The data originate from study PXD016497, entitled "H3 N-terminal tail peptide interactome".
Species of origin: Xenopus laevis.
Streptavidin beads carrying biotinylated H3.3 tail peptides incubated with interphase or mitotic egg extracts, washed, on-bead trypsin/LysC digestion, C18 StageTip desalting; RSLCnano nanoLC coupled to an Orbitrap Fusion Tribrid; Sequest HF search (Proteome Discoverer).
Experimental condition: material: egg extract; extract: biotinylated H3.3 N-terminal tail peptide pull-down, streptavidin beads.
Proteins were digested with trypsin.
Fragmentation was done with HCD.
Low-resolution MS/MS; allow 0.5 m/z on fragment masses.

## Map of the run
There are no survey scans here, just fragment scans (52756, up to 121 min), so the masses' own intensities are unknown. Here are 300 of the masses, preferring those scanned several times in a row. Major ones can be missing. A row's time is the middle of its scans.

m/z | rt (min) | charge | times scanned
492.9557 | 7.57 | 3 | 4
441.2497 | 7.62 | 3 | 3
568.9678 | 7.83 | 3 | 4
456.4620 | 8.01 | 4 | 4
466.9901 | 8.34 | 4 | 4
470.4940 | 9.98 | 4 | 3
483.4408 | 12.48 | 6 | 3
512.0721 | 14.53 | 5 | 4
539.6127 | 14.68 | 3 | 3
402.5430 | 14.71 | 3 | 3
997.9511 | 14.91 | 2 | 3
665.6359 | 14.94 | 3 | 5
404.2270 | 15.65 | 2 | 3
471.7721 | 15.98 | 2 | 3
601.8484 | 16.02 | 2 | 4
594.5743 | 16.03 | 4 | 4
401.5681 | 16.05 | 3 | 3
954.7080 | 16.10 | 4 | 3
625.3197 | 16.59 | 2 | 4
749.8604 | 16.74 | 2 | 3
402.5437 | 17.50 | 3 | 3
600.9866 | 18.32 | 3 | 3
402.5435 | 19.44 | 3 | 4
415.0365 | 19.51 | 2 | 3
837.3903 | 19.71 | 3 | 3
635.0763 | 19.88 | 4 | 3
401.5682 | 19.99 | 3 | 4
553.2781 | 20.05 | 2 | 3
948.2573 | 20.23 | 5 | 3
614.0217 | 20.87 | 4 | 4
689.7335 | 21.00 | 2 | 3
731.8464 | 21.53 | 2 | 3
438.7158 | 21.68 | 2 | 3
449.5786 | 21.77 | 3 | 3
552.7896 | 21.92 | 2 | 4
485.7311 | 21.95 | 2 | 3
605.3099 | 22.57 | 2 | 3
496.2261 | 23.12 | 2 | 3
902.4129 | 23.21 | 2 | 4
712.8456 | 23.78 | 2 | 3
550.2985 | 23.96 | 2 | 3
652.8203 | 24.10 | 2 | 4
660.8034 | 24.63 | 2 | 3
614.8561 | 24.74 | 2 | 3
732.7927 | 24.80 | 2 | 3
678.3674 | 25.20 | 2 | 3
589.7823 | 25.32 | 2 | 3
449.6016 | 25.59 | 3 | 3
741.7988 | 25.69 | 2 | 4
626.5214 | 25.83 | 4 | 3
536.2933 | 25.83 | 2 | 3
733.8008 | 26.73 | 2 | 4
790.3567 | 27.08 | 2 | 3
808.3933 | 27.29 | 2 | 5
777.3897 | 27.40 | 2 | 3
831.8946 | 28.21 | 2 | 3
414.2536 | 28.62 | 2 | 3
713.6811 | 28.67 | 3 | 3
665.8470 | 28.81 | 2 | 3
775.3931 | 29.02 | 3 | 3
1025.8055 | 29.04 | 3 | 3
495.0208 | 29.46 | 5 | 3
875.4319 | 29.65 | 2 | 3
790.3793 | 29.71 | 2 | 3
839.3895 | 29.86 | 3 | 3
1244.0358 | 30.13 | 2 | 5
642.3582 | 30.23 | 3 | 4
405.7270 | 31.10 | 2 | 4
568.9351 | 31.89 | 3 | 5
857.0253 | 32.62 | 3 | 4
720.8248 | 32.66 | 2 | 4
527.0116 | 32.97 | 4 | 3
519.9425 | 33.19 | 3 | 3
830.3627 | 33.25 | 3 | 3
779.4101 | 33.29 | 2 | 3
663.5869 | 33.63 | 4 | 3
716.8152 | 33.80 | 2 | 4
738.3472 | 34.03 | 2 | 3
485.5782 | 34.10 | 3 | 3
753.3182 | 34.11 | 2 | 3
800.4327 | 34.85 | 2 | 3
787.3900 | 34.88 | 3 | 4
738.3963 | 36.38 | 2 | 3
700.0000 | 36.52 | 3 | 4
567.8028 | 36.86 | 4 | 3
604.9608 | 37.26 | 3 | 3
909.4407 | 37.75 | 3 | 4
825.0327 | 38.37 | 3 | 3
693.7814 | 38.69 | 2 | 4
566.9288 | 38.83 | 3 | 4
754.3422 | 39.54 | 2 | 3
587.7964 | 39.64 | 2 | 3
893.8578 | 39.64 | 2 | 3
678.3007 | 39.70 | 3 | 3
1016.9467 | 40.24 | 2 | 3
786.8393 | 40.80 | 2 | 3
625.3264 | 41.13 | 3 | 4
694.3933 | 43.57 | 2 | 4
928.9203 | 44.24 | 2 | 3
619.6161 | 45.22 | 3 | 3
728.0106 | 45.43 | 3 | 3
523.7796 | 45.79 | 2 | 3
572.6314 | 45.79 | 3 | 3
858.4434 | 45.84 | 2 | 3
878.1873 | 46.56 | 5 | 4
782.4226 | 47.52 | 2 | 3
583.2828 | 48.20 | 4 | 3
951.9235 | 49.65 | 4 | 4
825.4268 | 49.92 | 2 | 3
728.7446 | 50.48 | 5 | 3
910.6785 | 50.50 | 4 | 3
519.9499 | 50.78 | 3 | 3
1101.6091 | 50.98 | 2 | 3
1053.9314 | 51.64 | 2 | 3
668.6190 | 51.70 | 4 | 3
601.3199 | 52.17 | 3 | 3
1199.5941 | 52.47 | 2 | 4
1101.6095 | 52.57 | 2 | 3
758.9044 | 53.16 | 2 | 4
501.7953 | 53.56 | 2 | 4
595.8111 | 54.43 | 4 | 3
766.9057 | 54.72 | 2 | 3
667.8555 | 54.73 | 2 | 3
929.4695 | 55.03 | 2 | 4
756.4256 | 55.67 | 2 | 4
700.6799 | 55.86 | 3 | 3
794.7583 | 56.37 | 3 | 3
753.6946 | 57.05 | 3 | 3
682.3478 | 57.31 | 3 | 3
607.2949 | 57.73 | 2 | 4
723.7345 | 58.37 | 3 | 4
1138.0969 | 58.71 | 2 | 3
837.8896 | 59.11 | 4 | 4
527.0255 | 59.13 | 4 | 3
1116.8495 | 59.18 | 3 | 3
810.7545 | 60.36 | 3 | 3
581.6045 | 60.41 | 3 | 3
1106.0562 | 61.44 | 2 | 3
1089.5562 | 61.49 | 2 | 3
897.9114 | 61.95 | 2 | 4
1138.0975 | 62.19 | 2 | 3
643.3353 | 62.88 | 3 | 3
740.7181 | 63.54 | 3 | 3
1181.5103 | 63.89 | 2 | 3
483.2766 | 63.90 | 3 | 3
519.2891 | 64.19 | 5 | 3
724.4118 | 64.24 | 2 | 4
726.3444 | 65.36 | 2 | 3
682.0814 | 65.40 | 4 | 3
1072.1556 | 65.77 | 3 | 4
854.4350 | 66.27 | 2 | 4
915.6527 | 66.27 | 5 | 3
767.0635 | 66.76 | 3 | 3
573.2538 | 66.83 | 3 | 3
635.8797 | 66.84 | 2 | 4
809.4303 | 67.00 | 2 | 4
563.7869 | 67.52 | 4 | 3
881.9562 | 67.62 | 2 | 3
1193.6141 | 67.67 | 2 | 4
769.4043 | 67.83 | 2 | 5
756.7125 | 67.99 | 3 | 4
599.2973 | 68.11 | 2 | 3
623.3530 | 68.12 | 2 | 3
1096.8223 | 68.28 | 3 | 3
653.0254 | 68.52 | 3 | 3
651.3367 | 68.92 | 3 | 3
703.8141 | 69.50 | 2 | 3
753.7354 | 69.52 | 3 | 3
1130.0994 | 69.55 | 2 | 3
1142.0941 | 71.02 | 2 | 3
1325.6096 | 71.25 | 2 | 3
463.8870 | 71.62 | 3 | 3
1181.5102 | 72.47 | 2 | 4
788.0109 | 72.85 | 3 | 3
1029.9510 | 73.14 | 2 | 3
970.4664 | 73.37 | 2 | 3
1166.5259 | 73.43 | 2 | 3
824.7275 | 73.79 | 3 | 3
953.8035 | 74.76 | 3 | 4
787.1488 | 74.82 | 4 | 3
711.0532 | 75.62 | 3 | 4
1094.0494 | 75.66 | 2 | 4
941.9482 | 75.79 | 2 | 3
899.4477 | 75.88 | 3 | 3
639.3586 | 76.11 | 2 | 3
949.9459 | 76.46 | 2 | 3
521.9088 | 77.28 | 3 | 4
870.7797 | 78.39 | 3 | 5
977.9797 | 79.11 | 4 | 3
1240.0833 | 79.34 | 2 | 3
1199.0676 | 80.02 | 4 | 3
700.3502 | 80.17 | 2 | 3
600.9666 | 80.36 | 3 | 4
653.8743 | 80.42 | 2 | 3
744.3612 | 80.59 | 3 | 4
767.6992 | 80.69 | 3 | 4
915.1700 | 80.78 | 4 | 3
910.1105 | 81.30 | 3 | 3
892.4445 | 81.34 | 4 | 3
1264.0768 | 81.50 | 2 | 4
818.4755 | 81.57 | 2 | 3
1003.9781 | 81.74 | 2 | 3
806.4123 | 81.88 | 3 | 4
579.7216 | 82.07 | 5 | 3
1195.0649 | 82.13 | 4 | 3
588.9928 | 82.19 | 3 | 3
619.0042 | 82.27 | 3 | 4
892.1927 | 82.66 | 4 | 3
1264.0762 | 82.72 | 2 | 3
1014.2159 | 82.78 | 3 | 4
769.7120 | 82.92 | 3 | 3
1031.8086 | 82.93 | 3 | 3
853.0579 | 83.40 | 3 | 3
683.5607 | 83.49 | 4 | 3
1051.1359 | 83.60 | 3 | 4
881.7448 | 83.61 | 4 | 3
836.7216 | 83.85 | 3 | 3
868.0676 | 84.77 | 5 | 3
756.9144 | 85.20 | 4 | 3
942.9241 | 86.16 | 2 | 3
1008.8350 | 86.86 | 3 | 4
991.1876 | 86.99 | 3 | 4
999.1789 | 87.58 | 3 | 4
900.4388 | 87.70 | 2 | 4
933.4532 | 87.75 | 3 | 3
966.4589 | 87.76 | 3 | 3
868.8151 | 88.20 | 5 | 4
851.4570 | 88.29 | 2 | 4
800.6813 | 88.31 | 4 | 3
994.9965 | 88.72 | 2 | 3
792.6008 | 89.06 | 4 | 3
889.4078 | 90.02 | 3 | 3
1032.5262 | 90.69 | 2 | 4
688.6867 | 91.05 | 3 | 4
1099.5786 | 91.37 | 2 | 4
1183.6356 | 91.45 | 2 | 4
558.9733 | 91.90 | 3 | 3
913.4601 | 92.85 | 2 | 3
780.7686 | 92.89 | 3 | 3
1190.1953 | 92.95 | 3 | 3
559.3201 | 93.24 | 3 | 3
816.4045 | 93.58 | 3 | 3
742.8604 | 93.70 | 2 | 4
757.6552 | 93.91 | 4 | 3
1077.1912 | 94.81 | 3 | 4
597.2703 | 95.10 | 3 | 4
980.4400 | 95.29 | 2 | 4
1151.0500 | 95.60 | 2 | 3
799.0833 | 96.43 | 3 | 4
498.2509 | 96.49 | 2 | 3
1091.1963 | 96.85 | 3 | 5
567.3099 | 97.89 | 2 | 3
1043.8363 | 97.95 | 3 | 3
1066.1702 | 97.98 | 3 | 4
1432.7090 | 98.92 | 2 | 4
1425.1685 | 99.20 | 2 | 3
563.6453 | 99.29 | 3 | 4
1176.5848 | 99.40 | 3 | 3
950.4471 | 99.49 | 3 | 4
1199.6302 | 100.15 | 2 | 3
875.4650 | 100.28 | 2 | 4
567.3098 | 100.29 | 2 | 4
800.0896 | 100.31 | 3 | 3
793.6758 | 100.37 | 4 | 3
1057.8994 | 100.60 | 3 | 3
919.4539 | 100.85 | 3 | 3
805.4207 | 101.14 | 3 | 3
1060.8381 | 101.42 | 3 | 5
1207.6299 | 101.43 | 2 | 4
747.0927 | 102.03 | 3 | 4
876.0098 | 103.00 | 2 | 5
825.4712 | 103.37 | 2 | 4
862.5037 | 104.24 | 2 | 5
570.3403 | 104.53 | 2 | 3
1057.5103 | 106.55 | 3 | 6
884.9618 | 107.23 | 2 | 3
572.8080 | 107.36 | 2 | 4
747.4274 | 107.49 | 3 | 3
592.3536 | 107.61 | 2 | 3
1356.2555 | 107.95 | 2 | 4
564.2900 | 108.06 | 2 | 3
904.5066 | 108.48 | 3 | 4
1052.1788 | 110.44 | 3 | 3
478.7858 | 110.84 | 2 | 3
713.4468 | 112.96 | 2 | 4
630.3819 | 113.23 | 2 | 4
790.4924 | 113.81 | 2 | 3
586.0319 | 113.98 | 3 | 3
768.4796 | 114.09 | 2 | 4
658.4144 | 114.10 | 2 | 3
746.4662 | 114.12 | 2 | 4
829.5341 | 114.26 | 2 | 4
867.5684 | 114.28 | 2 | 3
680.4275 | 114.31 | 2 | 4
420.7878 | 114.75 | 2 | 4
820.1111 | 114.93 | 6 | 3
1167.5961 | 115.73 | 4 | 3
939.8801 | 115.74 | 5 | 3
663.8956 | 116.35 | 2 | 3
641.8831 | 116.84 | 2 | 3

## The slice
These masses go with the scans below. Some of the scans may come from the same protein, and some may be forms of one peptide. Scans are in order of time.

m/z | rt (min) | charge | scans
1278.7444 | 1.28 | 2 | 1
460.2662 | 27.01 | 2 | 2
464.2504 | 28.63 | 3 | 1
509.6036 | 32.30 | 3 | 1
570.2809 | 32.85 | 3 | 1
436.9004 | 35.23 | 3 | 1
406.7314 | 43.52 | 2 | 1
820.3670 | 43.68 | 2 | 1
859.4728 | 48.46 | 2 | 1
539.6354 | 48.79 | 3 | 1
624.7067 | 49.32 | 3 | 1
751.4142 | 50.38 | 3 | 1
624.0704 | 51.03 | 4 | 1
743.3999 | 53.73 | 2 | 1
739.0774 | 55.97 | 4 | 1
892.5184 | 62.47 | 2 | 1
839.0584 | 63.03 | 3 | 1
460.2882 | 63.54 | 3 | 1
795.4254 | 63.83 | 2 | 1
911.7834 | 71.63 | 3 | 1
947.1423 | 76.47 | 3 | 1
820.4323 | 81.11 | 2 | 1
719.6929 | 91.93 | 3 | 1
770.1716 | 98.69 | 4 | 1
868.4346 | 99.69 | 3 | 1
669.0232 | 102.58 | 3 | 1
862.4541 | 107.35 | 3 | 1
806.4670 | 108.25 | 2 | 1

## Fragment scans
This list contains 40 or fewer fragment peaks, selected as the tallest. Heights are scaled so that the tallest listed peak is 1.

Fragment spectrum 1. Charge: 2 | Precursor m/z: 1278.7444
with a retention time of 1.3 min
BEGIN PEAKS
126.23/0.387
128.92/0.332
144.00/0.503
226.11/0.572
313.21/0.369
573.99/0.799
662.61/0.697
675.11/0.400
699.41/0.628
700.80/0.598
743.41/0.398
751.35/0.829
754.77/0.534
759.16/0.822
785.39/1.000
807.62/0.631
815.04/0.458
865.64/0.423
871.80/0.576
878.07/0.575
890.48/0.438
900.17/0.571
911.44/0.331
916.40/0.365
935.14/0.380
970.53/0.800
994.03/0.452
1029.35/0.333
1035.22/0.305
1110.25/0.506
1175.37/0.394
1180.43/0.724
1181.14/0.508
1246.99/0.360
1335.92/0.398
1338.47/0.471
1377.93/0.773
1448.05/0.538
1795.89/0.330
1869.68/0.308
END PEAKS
Peak assignments: nothing assigned
Match: unknown

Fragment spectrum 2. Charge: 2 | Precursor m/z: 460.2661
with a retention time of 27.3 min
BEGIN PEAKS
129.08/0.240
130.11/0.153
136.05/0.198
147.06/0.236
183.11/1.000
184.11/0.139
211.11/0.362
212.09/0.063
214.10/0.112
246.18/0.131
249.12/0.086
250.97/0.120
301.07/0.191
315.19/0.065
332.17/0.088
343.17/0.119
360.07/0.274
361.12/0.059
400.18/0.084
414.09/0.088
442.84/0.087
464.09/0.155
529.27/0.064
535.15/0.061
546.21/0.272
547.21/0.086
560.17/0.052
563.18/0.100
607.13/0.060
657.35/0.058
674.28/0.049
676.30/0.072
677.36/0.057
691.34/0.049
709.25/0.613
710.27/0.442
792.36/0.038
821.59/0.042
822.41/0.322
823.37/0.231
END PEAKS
Peak assignments:
147.06 → y1 +K
246.18 → y2 +V
360.07 → y3 +N
546.21 → y5 +SV
709.25 → y6 +Y
822.41 → y7 +L
211.11 → b2 +PL
560.17 → b5 +YSV
674.28 → b6 +N
129.08 → y1-H2O
343.17 → y3-NH3
529.27 → y5-NH3
691.34 → y6-H2O
657.35 → b6-NH3
183.11 → a2
136.05 → imm(Y)
361.12 → y3+i
547.21 → y5+i
Match: PLYSVNVK [near certain]
From: Ubiquitin carboxyl-terminal hydrolase (usp14.S, Q641D7)

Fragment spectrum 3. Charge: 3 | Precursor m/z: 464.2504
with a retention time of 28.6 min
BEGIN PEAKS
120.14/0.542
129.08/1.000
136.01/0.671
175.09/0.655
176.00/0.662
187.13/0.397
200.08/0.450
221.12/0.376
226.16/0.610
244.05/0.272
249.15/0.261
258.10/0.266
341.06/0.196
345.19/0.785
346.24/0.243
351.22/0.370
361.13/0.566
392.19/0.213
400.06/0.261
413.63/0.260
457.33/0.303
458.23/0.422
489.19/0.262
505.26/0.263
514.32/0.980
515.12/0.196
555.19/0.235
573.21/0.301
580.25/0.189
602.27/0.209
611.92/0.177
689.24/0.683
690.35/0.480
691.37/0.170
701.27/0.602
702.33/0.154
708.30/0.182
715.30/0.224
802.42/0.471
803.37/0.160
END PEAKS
Peak assignments:
175.09 → y1 +R
361.13 → y3 +GE
489.19 → y4 +K
602.27 → y5 +L
689.24 → y6 +S
345.19 → y6(2+)
802.42 → y7 +I
514.32 → y9(2+) +PQ
249.15 → b2 +FT
505.26 → y9-H2O(2+)
221.12 → a2
458.23 → precursor-H2O(3+)
120.14 → imm(F)
803.37 → y7+i
Match: FTDPQISLKGER [near certain]
From: Superoxide dismutase [Cu-Zn] A (sod1-a, P13926)

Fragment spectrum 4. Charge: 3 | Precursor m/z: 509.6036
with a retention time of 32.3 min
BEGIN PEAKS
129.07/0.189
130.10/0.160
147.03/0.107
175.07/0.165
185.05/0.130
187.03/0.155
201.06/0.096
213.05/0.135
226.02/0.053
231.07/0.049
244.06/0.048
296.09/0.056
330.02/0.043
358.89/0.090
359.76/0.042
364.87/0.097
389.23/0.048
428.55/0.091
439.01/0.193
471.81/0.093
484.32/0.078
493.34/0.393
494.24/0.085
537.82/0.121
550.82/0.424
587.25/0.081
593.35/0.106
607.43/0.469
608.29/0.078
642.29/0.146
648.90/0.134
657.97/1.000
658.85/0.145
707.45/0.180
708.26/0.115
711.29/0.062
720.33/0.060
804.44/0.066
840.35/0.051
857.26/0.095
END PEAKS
Peak assignments:
175.07 → y1 +R
364.87 → y5(2+)
857.26 → y6 +E
493.34 → y7(2+) +K
550.82 → y8(2+) +D
607.43 → y9(2+) +L
657.97 → y10(2+) +T
439.01 → y10(3+)
707.45 → y11(2+) +V
213.05 → b2 +(ac)-AV
711.29 → y5-NH3
840.35 → y6-NH3
484.32 → y7-H2O(2+)
648.90 → y10-H2O(2+)
296.09 → b3-H2O
185.05 → a2
Match: (ac)-AVTLDKEAYYRR [near certain]
From: FACT complex subunit SPT16 (supt16h, Q9W603)

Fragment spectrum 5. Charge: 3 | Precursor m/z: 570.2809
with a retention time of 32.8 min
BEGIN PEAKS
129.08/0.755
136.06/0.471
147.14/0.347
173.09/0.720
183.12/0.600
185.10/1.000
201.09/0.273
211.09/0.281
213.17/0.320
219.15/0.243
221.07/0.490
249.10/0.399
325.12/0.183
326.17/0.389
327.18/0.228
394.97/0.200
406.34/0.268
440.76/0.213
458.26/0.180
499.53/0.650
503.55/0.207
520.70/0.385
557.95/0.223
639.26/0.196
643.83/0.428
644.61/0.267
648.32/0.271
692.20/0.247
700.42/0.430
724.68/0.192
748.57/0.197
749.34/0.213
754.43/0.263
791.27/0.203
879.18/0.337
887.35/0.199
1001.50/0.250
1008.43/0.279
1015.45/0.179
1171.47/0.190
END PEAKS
Peak assignments:
147.14 → y1 +K
406.34 → y4 +TSA
325.12 → y6(2+) +DK
1008.43 → y9 +EDD
1171.47 → y10 +Y
643.83 → y11(2+) +D
700.42 → y12(2+) +L
749.34 → y13(2+) +P
499.53 → y13(3+)
213.17 → b2 +LV
129.08 → y1-H2O
201.09 → y2-NH3
185.10 → a2
136.06 → imm(Y)
Match: LVPLDYEDDDKTSAK [near certain]
From: RNA-binding protein 25 (rbm25.S, Q08B25)

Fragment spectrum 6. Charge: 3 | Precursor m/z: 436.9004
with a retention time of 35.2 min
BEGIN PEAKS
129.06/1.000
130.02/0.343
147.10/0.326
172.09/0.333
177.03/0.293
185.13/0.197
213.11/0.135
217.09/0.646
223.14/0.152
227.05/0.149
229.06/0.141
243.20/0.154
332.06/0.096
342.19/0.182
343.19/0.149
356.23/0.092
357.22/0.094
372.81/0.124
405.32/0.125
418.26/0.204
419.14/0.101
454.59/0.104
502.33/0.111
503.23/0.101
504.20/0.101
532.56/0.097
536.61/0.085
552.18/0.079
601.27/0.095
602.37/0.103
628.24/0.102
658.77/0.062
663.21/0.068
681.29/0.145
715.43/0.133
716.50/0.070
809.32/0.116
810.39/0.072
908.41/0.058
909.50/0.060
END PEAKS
Peak assignments:
147.10 → y1 +K
552.18 → y4 +FEE
681.29 → y5 +E
809.32 → y6 +K
908.41 → y7 +V
454.59 → y7(2+)
628.24 → b6
129.06 → y1-H2O
663.21 → y5-H2O
227.05 → b2-H2O
217.09 → a2
405.32 → y3 or y6(2+)
810.39 → y6+i
Match: MIGVVKEFEEK [near certain]
From: Arginine--tRNA ligase, cytoplasmic (rars1.S, A0A1L8GVE9)

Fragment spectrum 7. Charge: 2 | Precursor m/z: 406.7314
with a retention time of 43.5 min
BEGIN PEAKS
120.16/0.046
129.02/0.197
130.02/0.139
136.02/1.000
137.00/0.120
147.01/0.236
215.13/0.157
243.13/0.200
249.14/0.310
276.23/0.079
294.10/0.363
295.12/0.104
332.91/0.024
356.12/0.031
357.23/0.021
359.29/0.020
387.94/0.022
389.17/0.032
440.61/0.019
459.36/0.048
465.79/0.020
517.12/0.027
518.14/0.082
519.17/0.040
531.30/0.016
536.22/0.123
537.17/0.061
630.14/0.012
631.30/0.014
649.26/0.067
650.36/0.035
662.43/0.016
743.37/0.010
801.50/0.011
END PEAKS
Peak assignments: nothing assigned
Match: no reliable match

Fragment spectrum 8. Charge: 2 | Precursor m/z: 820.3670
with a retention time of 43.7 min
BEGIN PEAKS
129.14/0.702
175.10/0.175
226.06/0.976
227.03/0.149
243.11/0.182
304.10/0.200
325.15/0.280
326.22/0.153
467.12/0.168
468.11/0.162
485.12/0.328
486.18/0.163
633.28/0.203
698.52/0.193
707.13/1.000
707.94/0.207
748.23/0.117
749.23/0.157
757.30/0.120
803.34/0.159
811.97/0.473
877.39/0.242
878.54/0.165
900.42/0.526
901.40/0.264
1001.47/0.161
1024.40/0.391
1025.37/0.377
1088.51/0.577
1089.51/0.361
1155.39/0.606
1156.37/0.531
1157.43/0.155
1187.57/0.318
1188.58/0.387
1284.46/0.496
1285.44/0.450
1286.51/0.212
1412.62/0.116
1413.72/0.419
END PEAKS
Peak assignments:
175.10 → y1 +R
304.10 → y2 +E
633.28 → y5 +TVE
748.23 → y6 +D
877.39 → y7 +E
1024.40 → y8 +F
1155.39 → y9 +M
1284.46 → y10 +E
1412.62 → y11 +K
707.13 → y11(2+)
485.12 → b4
467.12 → b4-H2O
878.54 → y7+i
1156.37 → y9+i
1285.44 → y10+i
Match: (ac)-ANKEMFEDTVEER [near certain]
From: Histone-binding protein RBBP7 (rbbp7, Q8AVH1)

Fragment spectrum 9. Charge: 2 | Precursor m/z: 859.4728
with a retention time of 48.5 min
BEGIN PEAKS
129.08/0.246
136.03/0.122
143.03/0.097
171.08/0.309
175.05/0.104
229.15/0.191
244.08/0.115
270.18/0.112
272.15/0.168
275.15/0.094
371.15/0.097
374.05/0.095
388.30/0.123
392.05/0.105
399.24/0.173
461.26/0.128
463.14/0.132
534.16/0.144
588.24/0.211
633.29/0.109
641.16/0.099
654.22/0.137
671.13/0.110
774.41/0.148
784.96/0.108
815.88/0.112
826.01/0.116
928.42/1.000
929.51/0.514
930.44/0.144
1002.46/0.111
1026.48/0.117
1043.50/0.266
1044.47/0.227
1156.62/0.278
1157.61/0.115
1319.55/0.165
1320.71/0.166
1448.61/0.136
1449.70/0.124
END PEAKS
Peak assignments:
275.15 → y2 +KK
928.42 → y8
1043.50 → y9 +D
1156.62 → y10 +L
1319.55 → y11 +Y
1448.61 → y12 +E
774.41 → y13(2+) +V
171.08 → b2 +VA
270.18 → b3 +V
399.24 → b4 +E
129.08 → y1-H2O
1026.48 → y9-NH3
143.03 → a2
371.15 → a4
534.16 → a5
136.03 → imm(Y)
929.51 → y8+i
1157.61 → y10+i
1320.71 → y11+i
1449.70 → y12+i
Match: VAVEYLDPSLEVQKK [near certain]
From: Mitotic checkpoint protein BUB3 (bub3, Q9YGY3)

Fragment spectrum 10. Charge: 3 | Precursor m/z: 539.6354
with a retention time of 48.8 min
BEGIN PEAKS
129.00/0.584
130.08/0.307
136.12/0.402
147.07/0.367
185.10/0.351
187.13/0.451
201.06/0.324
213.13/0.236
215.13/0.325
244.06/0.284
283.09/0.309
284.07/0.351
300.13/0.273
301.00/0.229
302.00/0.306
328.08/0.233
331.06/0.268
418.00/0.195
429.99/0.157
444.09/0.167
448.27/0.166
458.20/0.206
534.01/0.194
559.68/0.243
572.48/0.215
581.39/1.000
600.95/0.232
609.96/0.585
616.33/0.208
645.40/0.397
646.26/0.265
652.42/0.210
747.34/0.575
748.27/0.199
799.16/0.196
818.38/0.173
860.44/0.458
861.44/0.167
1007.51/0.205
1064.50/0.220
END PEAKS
Peak assignments:
147.07 → y1 +K
284.07 → y2 +H
747.34 → y6
860.44 → y7 +I
1007.51 → y8 +F
1064.50 → y9 +G
581.39 → y10(2+) +P
609.96 → y11(2+) +G
645.40 → y12(2+) +A
215.13 → b2 +VD
328.08 → b3 +I
129.00 → y1-H2O
616.33 → y5-NH3
187.13 → a2
300.13 → a3
748.27 → y6+i
861.44 → y7+i
Match: VDIAGPGFINVHLHK [near certain]
From: Arginine--tRNA ligase, cytoplasmic (rars1.S, A0A1L8GVE9)

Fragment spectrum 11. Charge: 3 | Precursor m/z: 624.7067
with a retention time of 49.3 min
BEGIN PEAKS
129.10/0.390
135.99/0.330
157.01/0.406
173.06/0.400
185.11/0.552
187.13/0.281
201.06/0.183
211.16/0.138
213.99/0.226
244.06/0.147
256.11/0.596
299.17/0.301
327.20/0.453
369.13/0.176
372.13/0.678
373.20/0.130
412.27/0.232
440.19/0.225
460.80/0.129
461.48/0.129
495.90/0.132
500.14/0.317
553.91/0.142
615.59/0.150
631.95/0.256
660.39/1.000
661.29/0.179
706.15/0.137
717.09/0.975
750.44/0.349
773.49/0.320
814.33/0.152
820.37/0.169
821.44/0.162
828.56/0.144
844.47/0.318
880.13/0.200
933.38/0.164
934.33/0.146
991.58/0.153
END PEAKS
Peak assignments:
372.13 → y4
500.14 → y5 +K
750.44 → y7 +HI
991.58 → y9 +QI
553.91 → y10(2+) +D
631.95 → y12(2+) +GV
660.39 → y13(2+) +G
717.09 → y14(2+) +L
773.49 → y15(2+) +I
844.47 → y17(2+) +AA
880.13 → y18(2+) +A
185.11 → b2 +IA
256.11 → b3 +A
327.20 → b4 +A
440.19 → b5 +I
129.10 → y1-H2O
201.06 → y2-NH3
157.01 → a2
299.17 → a4
412.27 → a5
373.20 → y4+i
Match: IAAAILGGVDQIHIKPGAK [near certain]
From: rRNA 2'-O-methyltransferase fibrillarin (fbl.L, A0A8J0T448)

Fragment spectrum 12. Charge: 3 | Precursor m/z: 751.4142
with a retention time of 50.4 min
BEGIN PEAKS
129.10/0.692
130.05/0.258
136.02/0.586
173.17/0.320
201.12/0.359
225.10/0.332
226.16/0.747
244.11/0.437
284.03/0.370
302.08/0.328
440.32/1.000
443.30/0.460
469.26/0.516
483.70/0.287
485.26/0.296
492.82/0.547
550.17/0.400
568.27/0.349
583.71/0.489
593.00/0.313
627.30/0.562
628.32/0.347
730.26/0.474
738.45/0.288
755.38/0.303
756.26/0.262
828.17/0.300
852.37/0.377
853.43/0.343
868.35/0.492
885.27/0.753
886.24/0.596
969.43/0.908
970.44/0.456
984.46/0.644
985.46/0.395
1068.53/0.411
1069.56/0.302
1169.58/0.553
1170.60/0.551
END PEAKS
Peak assignments:
244.11 → y2 +PK
469.26 → y4 +PK
627.30 → y6 +GT
755.38 → y7 +Q
868.35 → y8 +I
969.43 → y9 +T
485.26 → y9(2+)
1068.53 → y10 +V
1169.58 → y11 +T
225.10 → b2 +HS
568.27 → b5 +IET
828.17 → b7 +PY
885.27 → b8 +G
443.30 → b8(2+)
984.46 → b9 +V
492.82 → b9(2+)
593.00 → b11(2+) +VT
738.45 → y7-NH3
550.17 → b5-H2O
483.70 → b9-H2O(2+)
136.02 → imm(Y)
970.44 → y9+i
985.46 → b9+i
1069.56 → y10+i
Match: HSIETPYGVVTVTIQGTPKPK [near certain]
From: Protein NDRG2 (ndrg2, Q7ZY73)

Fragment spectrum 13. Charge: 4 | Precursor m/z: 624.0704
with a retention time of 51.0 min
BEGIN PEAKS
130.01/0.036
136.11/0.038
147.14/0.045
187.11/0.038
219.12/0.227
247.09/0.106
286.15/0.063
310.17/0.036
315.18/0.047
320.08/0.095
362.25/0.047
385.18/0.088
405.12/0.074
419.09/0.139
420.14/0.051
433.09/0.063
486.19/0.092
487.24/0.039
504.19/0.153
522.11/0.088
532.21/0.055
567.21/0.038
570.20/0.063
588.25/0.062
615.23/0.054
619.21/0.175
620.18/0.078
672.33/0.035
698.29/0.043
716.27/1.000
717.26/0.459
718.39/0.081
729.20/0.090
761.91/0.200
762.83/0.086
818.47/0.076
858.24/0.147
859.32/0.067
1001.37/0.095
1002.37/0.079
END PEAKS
Peak assignments:
147.14 → y1 +K
310.17 → y2 +Y
567.21 → y5 +SVA
532.21 → y9(2+)
761.91 → y13(2+)
818.47 → y14(2+) +L
486.19 → b4
615.23 → b5 +E
672.33 → b6 +G
729.20 → b7 +G
858.24 → b8 +E
716.27 → b13(2+)
130.01 → y1-NH3
136.11 → imm(Y)
487.24 → b4+i
859.32 → b8+i
Match: RVTEEGGELSNEERNLLSVAYK [near certain]
From: 14-3-3 protein zeta (ywhaz, Q91896)

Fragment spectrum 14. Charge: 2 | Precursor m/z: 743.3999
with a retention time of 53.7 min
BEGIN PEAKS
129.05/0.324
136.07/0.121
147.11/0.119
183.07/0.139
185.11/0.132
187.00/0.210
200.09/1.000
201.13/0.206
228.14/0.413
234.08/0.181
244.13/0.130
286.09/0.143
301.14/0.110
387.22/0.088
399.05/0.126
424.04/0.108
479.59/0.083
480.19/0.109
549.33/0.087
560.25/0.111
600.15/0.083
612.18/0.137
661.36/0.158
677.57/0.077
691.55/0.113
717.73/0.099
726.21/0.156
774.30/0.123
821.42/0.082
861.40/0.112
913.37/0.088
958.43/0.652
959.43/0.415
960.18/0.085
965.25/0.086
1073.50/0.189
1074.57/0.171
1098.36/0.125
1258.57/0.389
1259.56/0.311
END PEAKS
Peak assignments:
147.11 → y1 +K
234.08 → y2 +S
560.25 → y5 +NVL
661.36 → y6 +T
774.30 → y7 +L
861.40 → y8 +S
958.43 → y9 +P
480.19 → y9(2+)
1073.50 → y10 +D
1258.57 → y12 +GQ
228.14 → b2 +NI
129.05 → y1-H2O
677.57 → y13-H2O(2+)
200.09 → a2
959.43 → y9+i
1259.56 → y12+i
Match: NIGQDPSLTNVLSK [near certain]
From: SKA complex subunit 1 (XELAEV_18008445mg, A0A974I631)

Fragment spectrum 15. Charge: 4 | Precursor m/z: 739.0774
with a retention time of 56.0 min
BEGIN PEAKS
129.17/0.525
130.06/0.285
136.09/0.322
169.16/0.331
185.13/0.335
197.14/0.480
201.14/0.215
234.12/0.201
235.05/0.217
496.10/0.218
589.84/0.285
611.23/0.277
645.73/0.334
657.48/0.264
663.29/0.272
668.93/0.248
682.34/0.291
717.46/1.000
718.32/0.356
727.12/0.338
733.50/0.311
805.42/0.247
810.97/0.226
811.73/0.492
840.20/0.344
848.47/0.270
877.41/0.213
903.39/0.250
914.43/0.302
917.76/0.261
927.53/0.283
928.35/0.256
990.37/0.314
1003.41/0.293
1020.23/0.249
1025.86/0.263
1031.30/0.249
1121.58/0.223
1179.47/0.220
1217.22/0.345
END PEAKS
Peak assignments:
611.23 → y5
903.39 → y7 +YE
990.37 → y8 +S
1121.58 → y9 +M
589.84 → y10(2+) +G
668.93 → y12(2+) +GT
1179.47 → y21(2+)
927.53 → b8
1025.86 → b19(2+)
235.05 → a2
136.09 → imm(Y)
Match: FDVPHTTEPMNFSNGTGMSYEAEHVR [very likely]
From: Trans-1,2-dihydrobenzene-1,2-diol dehydrogenase (dhdh, Q6DKE0)

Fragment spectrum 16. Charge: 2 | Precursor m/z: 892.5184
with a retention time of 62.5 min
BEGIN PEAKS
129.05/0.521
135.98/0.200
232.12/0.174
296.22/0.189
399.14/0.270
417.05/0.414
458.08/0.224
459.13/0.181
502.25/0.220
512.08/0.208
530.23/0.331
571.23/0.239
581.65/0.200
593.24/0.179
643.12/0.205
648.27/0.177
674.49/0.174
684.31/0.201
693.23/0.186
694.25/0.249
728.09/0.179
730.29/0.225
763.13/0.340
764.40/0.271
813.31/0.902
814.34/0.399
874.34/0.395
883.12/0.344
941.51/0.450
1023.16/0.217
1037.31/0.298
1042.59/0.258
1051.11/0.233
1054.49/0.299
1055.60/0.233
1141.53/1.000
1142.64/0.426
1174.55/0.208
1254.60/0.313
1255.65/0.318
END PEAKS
Peak assignments:
232.12 → y2 +GR
458.08 → y4 +II
813.31 → y8
941.51 → y9 +K
1054.49 → y10 +L
1141.53 → y11 +S
571.23 → y11(2+)
1254.60 → y12 +I
684.31 → y13(2+) +L
728.09 → y14(2+) +S
417.05 → b4
530.23 → b5 +L
643.12 → b6 +I
730.29 → b7 +S
399.14 → b4-H2O
512.08 → b5-H2O
502.25 → a5
883.12 → precursor-H2O(2+)
814.34 → y8+i
1055.60 → y10+i
1142.64 → y11+i
Match: ITDSLISLKGPNSIIGR [near certain]
From: Superoxide dismutase [Cu-Zn] B (sod1-b, P15107)

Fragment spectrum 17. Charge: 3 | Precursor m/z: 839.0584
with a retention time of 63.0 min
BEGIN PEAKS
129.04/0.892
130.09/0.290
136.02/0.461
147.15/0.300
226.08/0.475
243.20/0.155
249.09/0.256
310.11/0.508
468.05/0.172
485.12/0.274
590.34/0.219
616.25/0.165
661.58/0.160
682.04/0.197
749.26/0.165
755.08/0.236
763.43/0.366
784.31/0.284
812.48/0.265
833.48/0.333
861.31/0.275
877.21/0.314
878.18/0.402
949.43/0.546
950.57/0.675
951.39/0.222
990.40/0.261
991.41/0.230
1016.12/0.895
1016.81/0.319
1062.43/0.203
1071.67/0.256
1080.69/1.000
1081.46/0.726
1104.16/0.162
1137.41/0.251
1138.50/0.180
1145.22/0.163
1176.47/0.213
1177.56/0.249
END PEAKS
Peak assignments:
147.15 → y1 +K
310.11 → y2 +Y
590.34 → y9(2+)
755.08 → y12(2+) +TVE
812.48 → y13(2+) +D
877.21 → y14(2+) +E
950.57 → y15(2+) +F
1016.12 → y16(2+) +M
1080.69 → y17(2+) +E
485.12 → b4
243.20 → b4(2+)
616.25 → b5 +M
763.43 → b6 +F
861.31 → b14(2+)
129.04 → y1-H2O
1071.67 → y17-H2O(2+)
468.05 → b4-NH3
990.40 → b8-NH3
1176.47 → b19-NH3(2+) or b19-H2O(2+)
833.48 → precursor-H2O(3+)
136.02 → imm(Y)
Match: (ac)-ANKEMFEDTVEERVINEEYK [near certain]
From: Histone-binding protein RBBP7 (rbbp7, Q8AVH1)

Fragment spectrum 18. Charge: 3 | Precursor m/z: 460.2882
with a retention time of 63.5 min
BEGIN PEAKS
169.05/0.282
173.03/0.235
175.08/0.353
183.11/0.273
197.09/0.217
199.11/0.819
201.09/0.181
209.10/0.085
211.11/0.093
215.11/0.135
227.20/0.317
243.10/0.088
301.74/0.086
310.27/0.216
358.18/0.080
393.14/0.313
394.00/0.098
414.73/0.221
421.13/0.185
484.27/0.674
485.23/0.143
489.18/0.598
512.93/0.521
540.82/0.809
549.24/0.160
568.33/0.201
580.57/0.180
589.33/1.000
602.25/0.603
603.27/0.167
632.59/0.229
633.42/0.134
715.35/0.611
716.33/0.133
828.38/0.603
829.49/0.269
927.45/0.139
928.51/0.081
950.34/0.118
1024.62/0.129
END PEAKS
Peak assignments: nothing assigned
Match: unidentified

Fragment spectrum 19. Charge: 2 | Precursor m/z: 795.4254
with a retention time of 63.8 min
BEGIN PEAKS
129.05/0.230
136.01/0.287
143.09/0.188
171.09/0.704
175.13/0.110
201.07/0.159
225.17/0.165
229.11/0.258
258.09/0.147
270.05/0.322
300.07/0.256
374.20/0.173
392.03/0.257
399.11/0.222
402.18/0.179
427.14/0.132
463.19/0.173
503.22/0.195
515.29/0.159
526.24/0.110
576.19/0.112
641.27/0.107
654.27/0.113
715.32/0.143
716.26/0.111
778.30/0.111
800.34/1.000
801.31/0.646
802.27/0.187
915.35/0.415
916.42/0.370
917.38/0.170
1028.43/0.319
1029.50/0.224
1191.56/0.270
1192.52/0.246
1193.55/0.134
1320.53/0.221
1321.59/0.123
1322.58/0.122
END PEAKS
Against scan 9, the neutral mass is about 128.09 Da lighter. Shared peaks include that scan's b2, b3 and b4. Moved by the same mass: that scan's y8 to 800.34 (y7 here), y9 to 915.35 (y8 here), y10 to 1028.43 (y9 here), y11 to 1191.56 (y10 here), y12 to 1320.53 (y11 here).
Peak assignments:
374.20 → y3 +VQK
503.22 → y4 +E
800.34 → y7 +PSL
915.35 → y8 +D
1028.43 → y9 +L
1191.56 → y10 +Y
1320.53 → y11 +E
171.09 → b2 +VA
270.05 → b3 +V
399.11 → b4 +E
129.05 → y1-H2O
258.09 → y2-NH3
143.09 → a2
136.01 → imm(Y)
801.31 → y7+i
1029.50 → y9+i
1192.52 → y10+i
1321.59 → y11+i
Match: VAVEYLDPSLEVQK [near certain]
From: Mitotic checkpoint protein BUB3 (bub3, Q9YGY3)

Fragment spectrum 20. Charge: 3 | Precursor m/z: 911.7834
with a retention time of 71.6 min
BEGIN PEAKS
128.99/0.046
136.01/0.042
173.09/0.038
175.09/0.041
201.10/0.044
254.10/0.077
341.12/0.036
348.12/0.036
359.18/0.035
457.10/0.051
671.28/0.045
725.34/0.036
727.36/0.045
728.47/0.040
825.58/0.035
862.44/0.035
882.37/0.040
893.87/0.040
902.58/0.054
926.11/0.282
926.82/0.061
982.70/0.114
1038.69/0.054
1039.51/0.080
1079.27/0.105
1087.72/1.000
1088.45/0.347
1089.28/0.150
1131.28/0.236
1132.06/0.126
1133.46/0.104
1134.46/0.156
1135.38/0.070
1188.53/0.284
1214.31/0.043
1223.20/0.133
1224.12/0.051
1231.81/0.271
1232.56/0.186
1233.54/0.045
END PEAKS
Peak assignments:
175.09 → y1 +R
348.12 → y5(2+)
825.58 → y12(2+)
926.11 → y14(2+) +SN
982.70 → y15(2+) +I
1039.51 → y16(2+) +L
1087.72 → y17(2+) +P
1131.28 → y18(2+) +S
1188.53 → y19(2+) +N
1231.81 → y20(2+) +S
359.18 → b4
254.10 → b3-H2O
341.12 → b4-H2O
136.01 → imm(Y)
Match: ASISNSPLISNYQLYWNSYNSRR [near certain]
From: Protein NDRG2 (ndrg2, Q7ZY73)

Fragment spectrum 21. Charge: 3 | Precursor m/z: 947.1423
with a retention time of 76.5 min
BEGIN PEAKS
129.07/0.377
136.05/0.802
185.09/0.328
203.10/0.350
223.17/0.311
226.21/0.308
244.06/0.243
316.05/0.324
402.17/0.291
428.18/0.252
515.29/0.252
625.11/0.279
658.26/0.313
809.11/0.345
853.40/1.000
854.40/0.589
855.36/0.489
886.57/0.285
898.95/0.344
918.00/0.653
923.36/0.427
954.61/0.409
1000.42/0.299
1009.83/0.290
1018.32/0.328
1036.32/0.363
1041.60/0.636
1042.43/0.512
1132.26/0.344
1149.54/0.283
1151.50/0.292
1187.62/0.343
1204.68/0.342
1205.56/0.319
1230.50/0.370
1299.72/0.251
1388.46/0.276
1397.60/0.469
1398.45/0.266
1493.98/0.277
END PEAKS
Peak assignments:
402.17 → y3 +VQR
515.29 → y4 +I
853.40 → y7 +PQI
954.61 → y8 +T
1041.60 → y9 +S
1204.68 → y10 +Y
1036.32 → b10
1149.54 → b11 +I
625.11 → b12(2+) +V
1187.62 → y10-NH3
244.06 → a3
136.05 → imm(Y)
854.40 → y7+i
1205.56 → y10+i
Match: LTGMNESSDTIVVNSSYSTPQIIVQR [very likely]
From: AP-3 complex subunit beta (ap3b1.L, Q52KY5)

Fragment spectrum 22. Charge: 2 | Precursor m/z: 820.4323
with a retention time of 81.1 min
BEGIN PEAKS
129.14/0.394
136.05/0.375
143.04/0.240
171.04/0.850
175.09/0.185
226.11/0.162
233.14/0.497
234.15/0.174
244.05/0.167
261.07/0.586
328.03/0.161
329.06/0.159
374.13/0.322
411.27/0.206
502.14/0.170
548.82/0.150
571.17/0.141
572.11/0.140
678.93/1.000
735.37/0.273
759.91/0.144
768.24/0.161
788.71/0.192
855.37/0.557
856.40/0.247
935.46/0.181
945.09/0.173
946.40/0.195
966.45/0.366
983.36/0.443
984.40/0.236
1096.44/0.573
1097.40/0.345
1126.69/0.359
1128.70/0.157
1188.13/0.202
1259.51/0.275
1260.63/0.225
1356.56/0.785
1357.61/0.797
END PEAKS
Peak assignments:
411.27 → y3 +TYK
768.24 → y6 +IED
855.37 → y7 +S
983.36 → y8 +Q
1096.44 → y9 +L
548.82 → y9(2+)
1259.51 → y10 +Y
1356.56 → y11 +P
678.93 → y11(2+)
735.37 → y12(2+) +L
171.04 → b2 +VA
143.04 → a2
136.05 → imm(Y)
856.40 → y7+i
984.40 → y8+i
1097.40 → y9+i
1260.63 → y10+i
1357.61 → y11+i
Match: VALPYLQSIEDTYK [near certain]
From: NADH dehydrogenase [ubiquinone] 1 alpha subcomplex subunit 10, mitochondrial (ndufa10.S, Q6NTQ9)

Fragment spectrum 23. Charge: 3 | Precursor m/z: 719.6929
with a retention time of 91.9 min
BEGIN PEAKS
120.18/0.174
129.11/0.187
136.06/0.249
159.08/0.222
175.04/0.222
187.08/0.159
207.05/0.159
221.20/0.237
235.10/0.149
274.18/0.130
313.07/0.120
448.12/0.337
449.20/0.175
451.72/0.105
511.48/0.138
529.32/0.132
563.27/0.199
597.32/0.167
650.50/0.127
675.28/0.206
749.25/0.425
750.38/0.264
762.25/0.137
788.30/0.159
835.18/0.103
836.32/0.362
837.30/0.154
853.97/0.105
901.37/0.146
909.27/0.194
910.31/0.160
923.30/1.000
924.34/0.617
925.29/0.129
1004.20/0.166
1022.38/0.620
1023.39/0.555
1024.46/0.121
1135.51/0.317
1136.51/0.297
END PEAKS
Peak assignments:
175.04 → y1 +R
274.18 → y2 +V
448.12 → y4 +SS
563.27 → y5 +D
749.25 → y6 +W
836.32 → y7 +S
923.30 → y8 +S
235.10 → b2 +FS
909.27 → b8
207.05 → a2
511.48 → y9(2+) or b9(2+)
762.25 → b7 or y13(2+)
1022.38 → y9 or b9
1135.51 → y10 or b10
159.08 → imm(W)
750.38 → y6+i
837.30 → y7+i
924.34 → y8+i
Match: FSPNTSQFLLVSSWDSSVR [near certain]
From: Mitotic checkpoint protein BUB3 (bub3, Q9YGY3)

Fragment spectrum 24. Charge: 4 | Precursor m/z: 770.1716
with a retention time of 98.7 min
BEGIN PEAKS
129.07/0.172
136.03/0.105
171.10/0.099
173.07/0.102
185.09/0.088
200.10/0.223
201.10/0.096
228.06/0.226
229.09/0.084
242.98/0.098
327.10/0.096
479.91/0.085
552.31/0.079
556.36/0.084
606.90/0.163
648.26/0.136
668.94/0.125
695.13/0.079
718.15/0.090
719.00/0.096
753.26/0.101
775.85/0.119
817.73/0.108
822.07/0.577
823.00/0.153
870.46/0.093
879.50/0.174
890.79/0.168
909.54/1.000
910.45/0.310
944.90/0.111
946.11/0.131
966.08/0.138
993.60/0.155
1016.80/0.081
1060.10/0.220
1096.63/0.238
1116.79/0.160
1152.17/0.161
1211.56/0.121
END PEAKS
Peak assignments:
775.85 → y14(2+)
909.54 → y17(2+) +PAV
606.90 → y17(3+)
966.08 → y18(2+) +L
1016.80 → y19(2+) +T
1060.10 → y20(2+) +S
1116.79 → y21(2+) +L
1152.17 → y22(2+) +A
822.07 → b16(2+)
890.79 → b17(2+) +H
129.07 → y1-H2O
173.07 → a2
648.26 → a6
Match: ISNDFVVALSTLPAVDHQVVAVAARDLEK [very likely]
From: Trans-1,2-dihydrobenzene-1,2-diol dehydrogenase (dhdh, Q6DKE0)

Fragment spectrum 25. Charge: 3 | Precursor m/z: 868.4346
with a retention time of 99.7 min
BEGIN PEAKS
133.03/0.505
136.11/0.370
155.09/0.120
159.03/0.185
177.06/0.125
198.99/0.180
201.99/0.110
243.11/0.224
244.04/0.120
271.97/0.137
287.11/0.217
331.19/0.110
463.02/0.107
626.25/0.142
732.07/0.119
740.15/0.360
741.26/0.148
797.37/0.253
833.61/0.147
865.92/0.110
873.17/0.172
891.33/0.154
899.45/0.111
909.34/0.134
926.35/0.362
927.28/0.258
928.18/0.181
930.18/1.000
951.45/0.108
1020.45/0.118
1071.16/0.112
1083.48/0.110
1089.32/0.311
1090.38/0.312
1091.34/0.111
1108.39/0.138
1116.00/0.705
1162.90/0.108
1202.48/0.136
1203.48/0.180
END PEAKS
Peak assignments:
626.25 → y5
740.15 → y6 +N
926.35 → y7 +W
1089.32 → y8 +Y
1202.48 → y9 +L
271.97 → b3 +ASI
909.34 → b9
891.33 → b9-H2O
136.11 → imm(Y)
741.26 → y6+i
927.28 → y7+i
Match: ASILNSPLISNYQLYWNSYNSR [very likely]
From: a variant or close relative of Protein NDRG2 (ndrg2, Q7ZY73)

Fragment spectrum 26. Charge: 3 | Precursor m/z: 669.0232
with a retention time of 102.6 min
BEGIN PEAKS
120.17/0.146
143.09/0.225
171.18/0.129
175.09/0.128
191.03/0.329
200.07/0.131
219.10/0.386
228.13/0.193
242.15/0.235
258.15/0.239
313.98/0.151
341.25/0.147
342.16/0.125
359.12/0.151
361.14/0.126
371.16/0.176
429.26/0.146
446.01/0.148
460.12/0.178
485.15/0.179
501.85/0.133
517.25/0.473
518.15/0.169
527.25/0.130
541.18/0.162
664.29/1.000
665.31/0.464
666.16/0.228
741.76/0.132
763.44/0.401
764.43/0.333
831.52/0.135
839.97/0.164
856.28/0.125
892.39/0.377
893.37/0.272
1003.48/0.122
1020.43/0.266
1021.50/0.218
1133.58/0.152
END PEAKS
Peak assignments:
175.09 → y1 +R
359.12 → y3 +AI
460.12 → y4 +T
517.25 → y5 +G
664.29 → y6 +F
763.44 → y7 +V
892.39 → y8 +E
1020.43 → y9 +Q
1133.58 → y10 +L
219.10 → b2 +SM
446.01 → b4 +IN
1003.48 → y9-NH3
501.85 → y9-H2O(2+)
313.98 → b3-H2O
541.18 → b5-H2O
191.03 → a2
518.15 → y5+i
665.31 → y6+i
893.37 → y8+i
1021.50 → y9+i
Match: SMININAQLQEVFGTAIR [near certain]
From: Arginine--tRNA ligase, cytoplasmic (rars1.S, A0A1L8GVE9)

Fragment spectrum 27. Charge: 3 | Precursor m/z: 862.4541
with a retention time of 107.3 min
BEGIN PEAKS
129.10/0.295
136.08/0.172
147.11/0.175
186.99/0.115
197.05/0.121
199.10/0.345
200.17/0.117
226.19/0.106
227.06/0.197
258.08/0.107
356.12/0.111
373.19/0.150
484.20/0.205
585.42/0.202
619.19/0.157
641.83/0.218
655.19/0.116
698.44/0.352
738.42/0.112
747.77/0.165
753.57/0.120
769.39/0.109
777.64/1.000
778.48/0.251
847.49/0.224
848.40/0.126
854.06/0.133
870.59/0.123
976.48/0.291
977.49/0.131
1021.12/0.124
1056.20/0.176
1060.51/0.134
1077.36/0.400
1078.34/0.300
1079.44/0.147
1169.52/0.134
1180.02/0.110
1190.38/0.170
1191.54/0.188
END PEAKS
Peak assignments:
147.11 → y1 +K
847.49 → y7
976.48 → y8 +E
1077.36 → y9 +T
1190.38 → y10 +L
1180.02 → y20(2+)
227.06 → b2 +LL
356.12 → b3 +E
484.20 → b4 +Q
641.83 → b11(2+)
698.44 → b12(2+) +L
129.10 → y1-H2O
1060.51 → y9-NH3
199.10 → a2
848.40 → y7+i
977.49 → y8+i
1078.34 → y9+i
Match: LLEQLKEQGENLLTEMENNLVK [very likely]
From: Nuclear factor 7, brain (Q92021)

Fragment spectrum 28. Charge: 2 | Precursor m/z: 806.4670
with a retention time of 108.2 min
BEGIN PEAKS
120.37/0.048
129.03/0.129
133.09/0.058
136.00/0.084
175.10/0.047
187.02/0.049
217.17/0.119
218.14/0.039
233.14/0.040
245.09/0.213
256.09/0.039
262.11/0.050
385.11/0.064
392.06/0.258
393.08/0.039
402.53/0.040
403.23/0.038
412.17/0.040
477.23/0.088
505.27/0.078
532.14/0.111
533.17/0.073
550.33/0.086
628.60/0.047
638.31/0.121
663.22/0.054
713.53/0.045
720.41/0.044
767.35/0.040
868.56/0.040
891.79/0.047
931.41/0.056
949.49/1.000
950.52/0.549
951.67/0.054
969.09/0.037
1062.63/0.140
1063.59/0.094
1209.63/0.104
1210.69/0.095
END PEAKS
Peak assignments:
175.10 → y1 +R
638.31 → y6
949.49 → y9 +PTL
1062.63 → y10 +I
1209.63 → y11 +F
256.09 → b3 +SAP
403.23 → b4 +F
550.33 → b5 +F
663.22 → b6 +I
931.41 → y9-H2O
385.11 → b4-H2O
532.14 → b5-H2O
950.52 → y9+i
1063.59 → y10+i
1210.69 → y11+i
Match: SAPFFIPTLPGLVPR [very likely]
From: MGC53182 protein (wdr36.S, Q801Q6)

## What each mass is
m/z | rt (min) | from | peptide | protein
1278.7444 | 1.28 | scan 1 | unlabelled | -
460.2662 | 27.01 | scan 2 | PLYSVNVK | usp14.S
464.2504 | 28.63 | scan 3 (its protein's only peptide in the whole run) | FTDPQISLKGER | sod1-a (rests on one peptide)
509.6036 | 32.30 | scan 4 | (ac)-AVTLDKEAYYRR | supt16h
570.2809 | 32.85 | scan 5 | LVPLDYEDDDKTSAK | rbm25.S
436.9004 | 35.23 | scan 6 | MIGVVKEFEEK | rars1.S
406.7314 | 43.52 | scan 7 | unlabelled | -
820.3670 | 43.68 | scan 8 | (ac)-ANKEMFEDTVEER | rbbp7
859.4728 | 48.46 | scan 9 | VAVEYLDPSLEVQKK | bub3
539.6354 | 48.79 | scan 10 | VDIAGPGFINVHLHK | rars1.S
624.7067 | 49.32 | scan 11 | IAAAILGGVDQIHIKPGAK | fbl.L
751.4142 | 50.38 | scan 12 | HSIETPYGVVTVTIQGTPKPK | ndrg2
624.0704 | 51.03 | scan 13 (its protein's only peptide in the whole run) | RVTEEGGELSNEERNLLSVAYK | ywhaz (rests on one peptide)
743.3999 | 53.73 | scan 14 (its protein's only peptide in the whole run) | NIGQDPSLTNVLSK | SKA complex subunit 1 (A0A974I631) (rests on one peptide)
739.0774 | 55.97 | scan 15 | FDVPHTTEPMNFSNGTGMSYEAEHVR | dhdh
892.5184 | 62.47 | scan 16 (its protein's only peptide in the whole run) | ITDSLISLKGPNSIIGR | sod1-b (rests on one peptide)
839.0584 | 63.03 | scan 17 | (ac)-ANKEMFEDTVEERVINEEYK | rbbp7
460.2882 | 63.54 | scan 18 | unlabelled | -
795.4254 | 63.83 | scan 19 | VAVEYLDPSLEVQK | bub3
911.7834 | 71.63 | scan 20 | ASISNSPLISNYQLYWNSYNSRR | ndrg2
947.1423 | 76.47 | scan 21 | LTGMNESSDTIVVNSSYSTPQIIVQR | ap3b1.L
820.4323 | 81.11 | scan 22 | VALPYLQSIEDTYK | ndufa10.S
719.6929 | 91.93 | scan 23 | FSPNTSQFLLVSSWDSSVR | bub3
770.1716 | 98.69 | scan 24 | ISNDFVVALSTLPAVDHQVVAVAARDLEK | dhdh
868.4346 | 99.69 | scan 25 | ASILNSPLISNYQLYWNSYNSR | a variant or close relative of ndrg2
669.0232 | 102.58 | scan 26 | SMININAQLQEVFGTAIR | rars1.S
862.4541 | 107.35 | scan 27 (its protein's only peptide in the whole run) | LLEQLKEQGENLLTEMENNLVK | Nuclear factor 7, brain (Q92021) (rests on one peptide)
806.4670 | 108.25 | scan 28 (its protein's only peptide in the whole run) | SAPFFIPTLPGLVPR | wdr36.S (rests on one peptide)

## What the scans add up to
- Scans 6, 10 and 26: 3 peptides of Arginine--tRNA ligase, cytoplasmic (rars1.S, A0A1L8GVE9). These scans cover residues 72-89, 154-168 and 342-352 of its 660 residues.
- Scans 8 and 17: 2 peptides of Histone-binding protein RBBP7 (rbbp7, Q8AVH1). These scans cover residues 2-21 of its 425 residues.
- Scans 9, 19 and 23: 3 peptides of Mitotic checkpoint protein BUB3 (bub3, Q9YGY3). These scans cover residues 28-46 and 209-223 of its 330 residues.
- Scans 12, 20 and 25: 3 peptides of Protein NDRG2 (ndrg2, Q7ZY73) or of its close relatives.
- Scans 15 and 24: 2 peptides of Trans-1,2-dihydrobenzene-1,2-diol dehydrogenase (dhdh, Q6DKE0). These scans cover residues 13-41 and 268-293 of its 330 residues.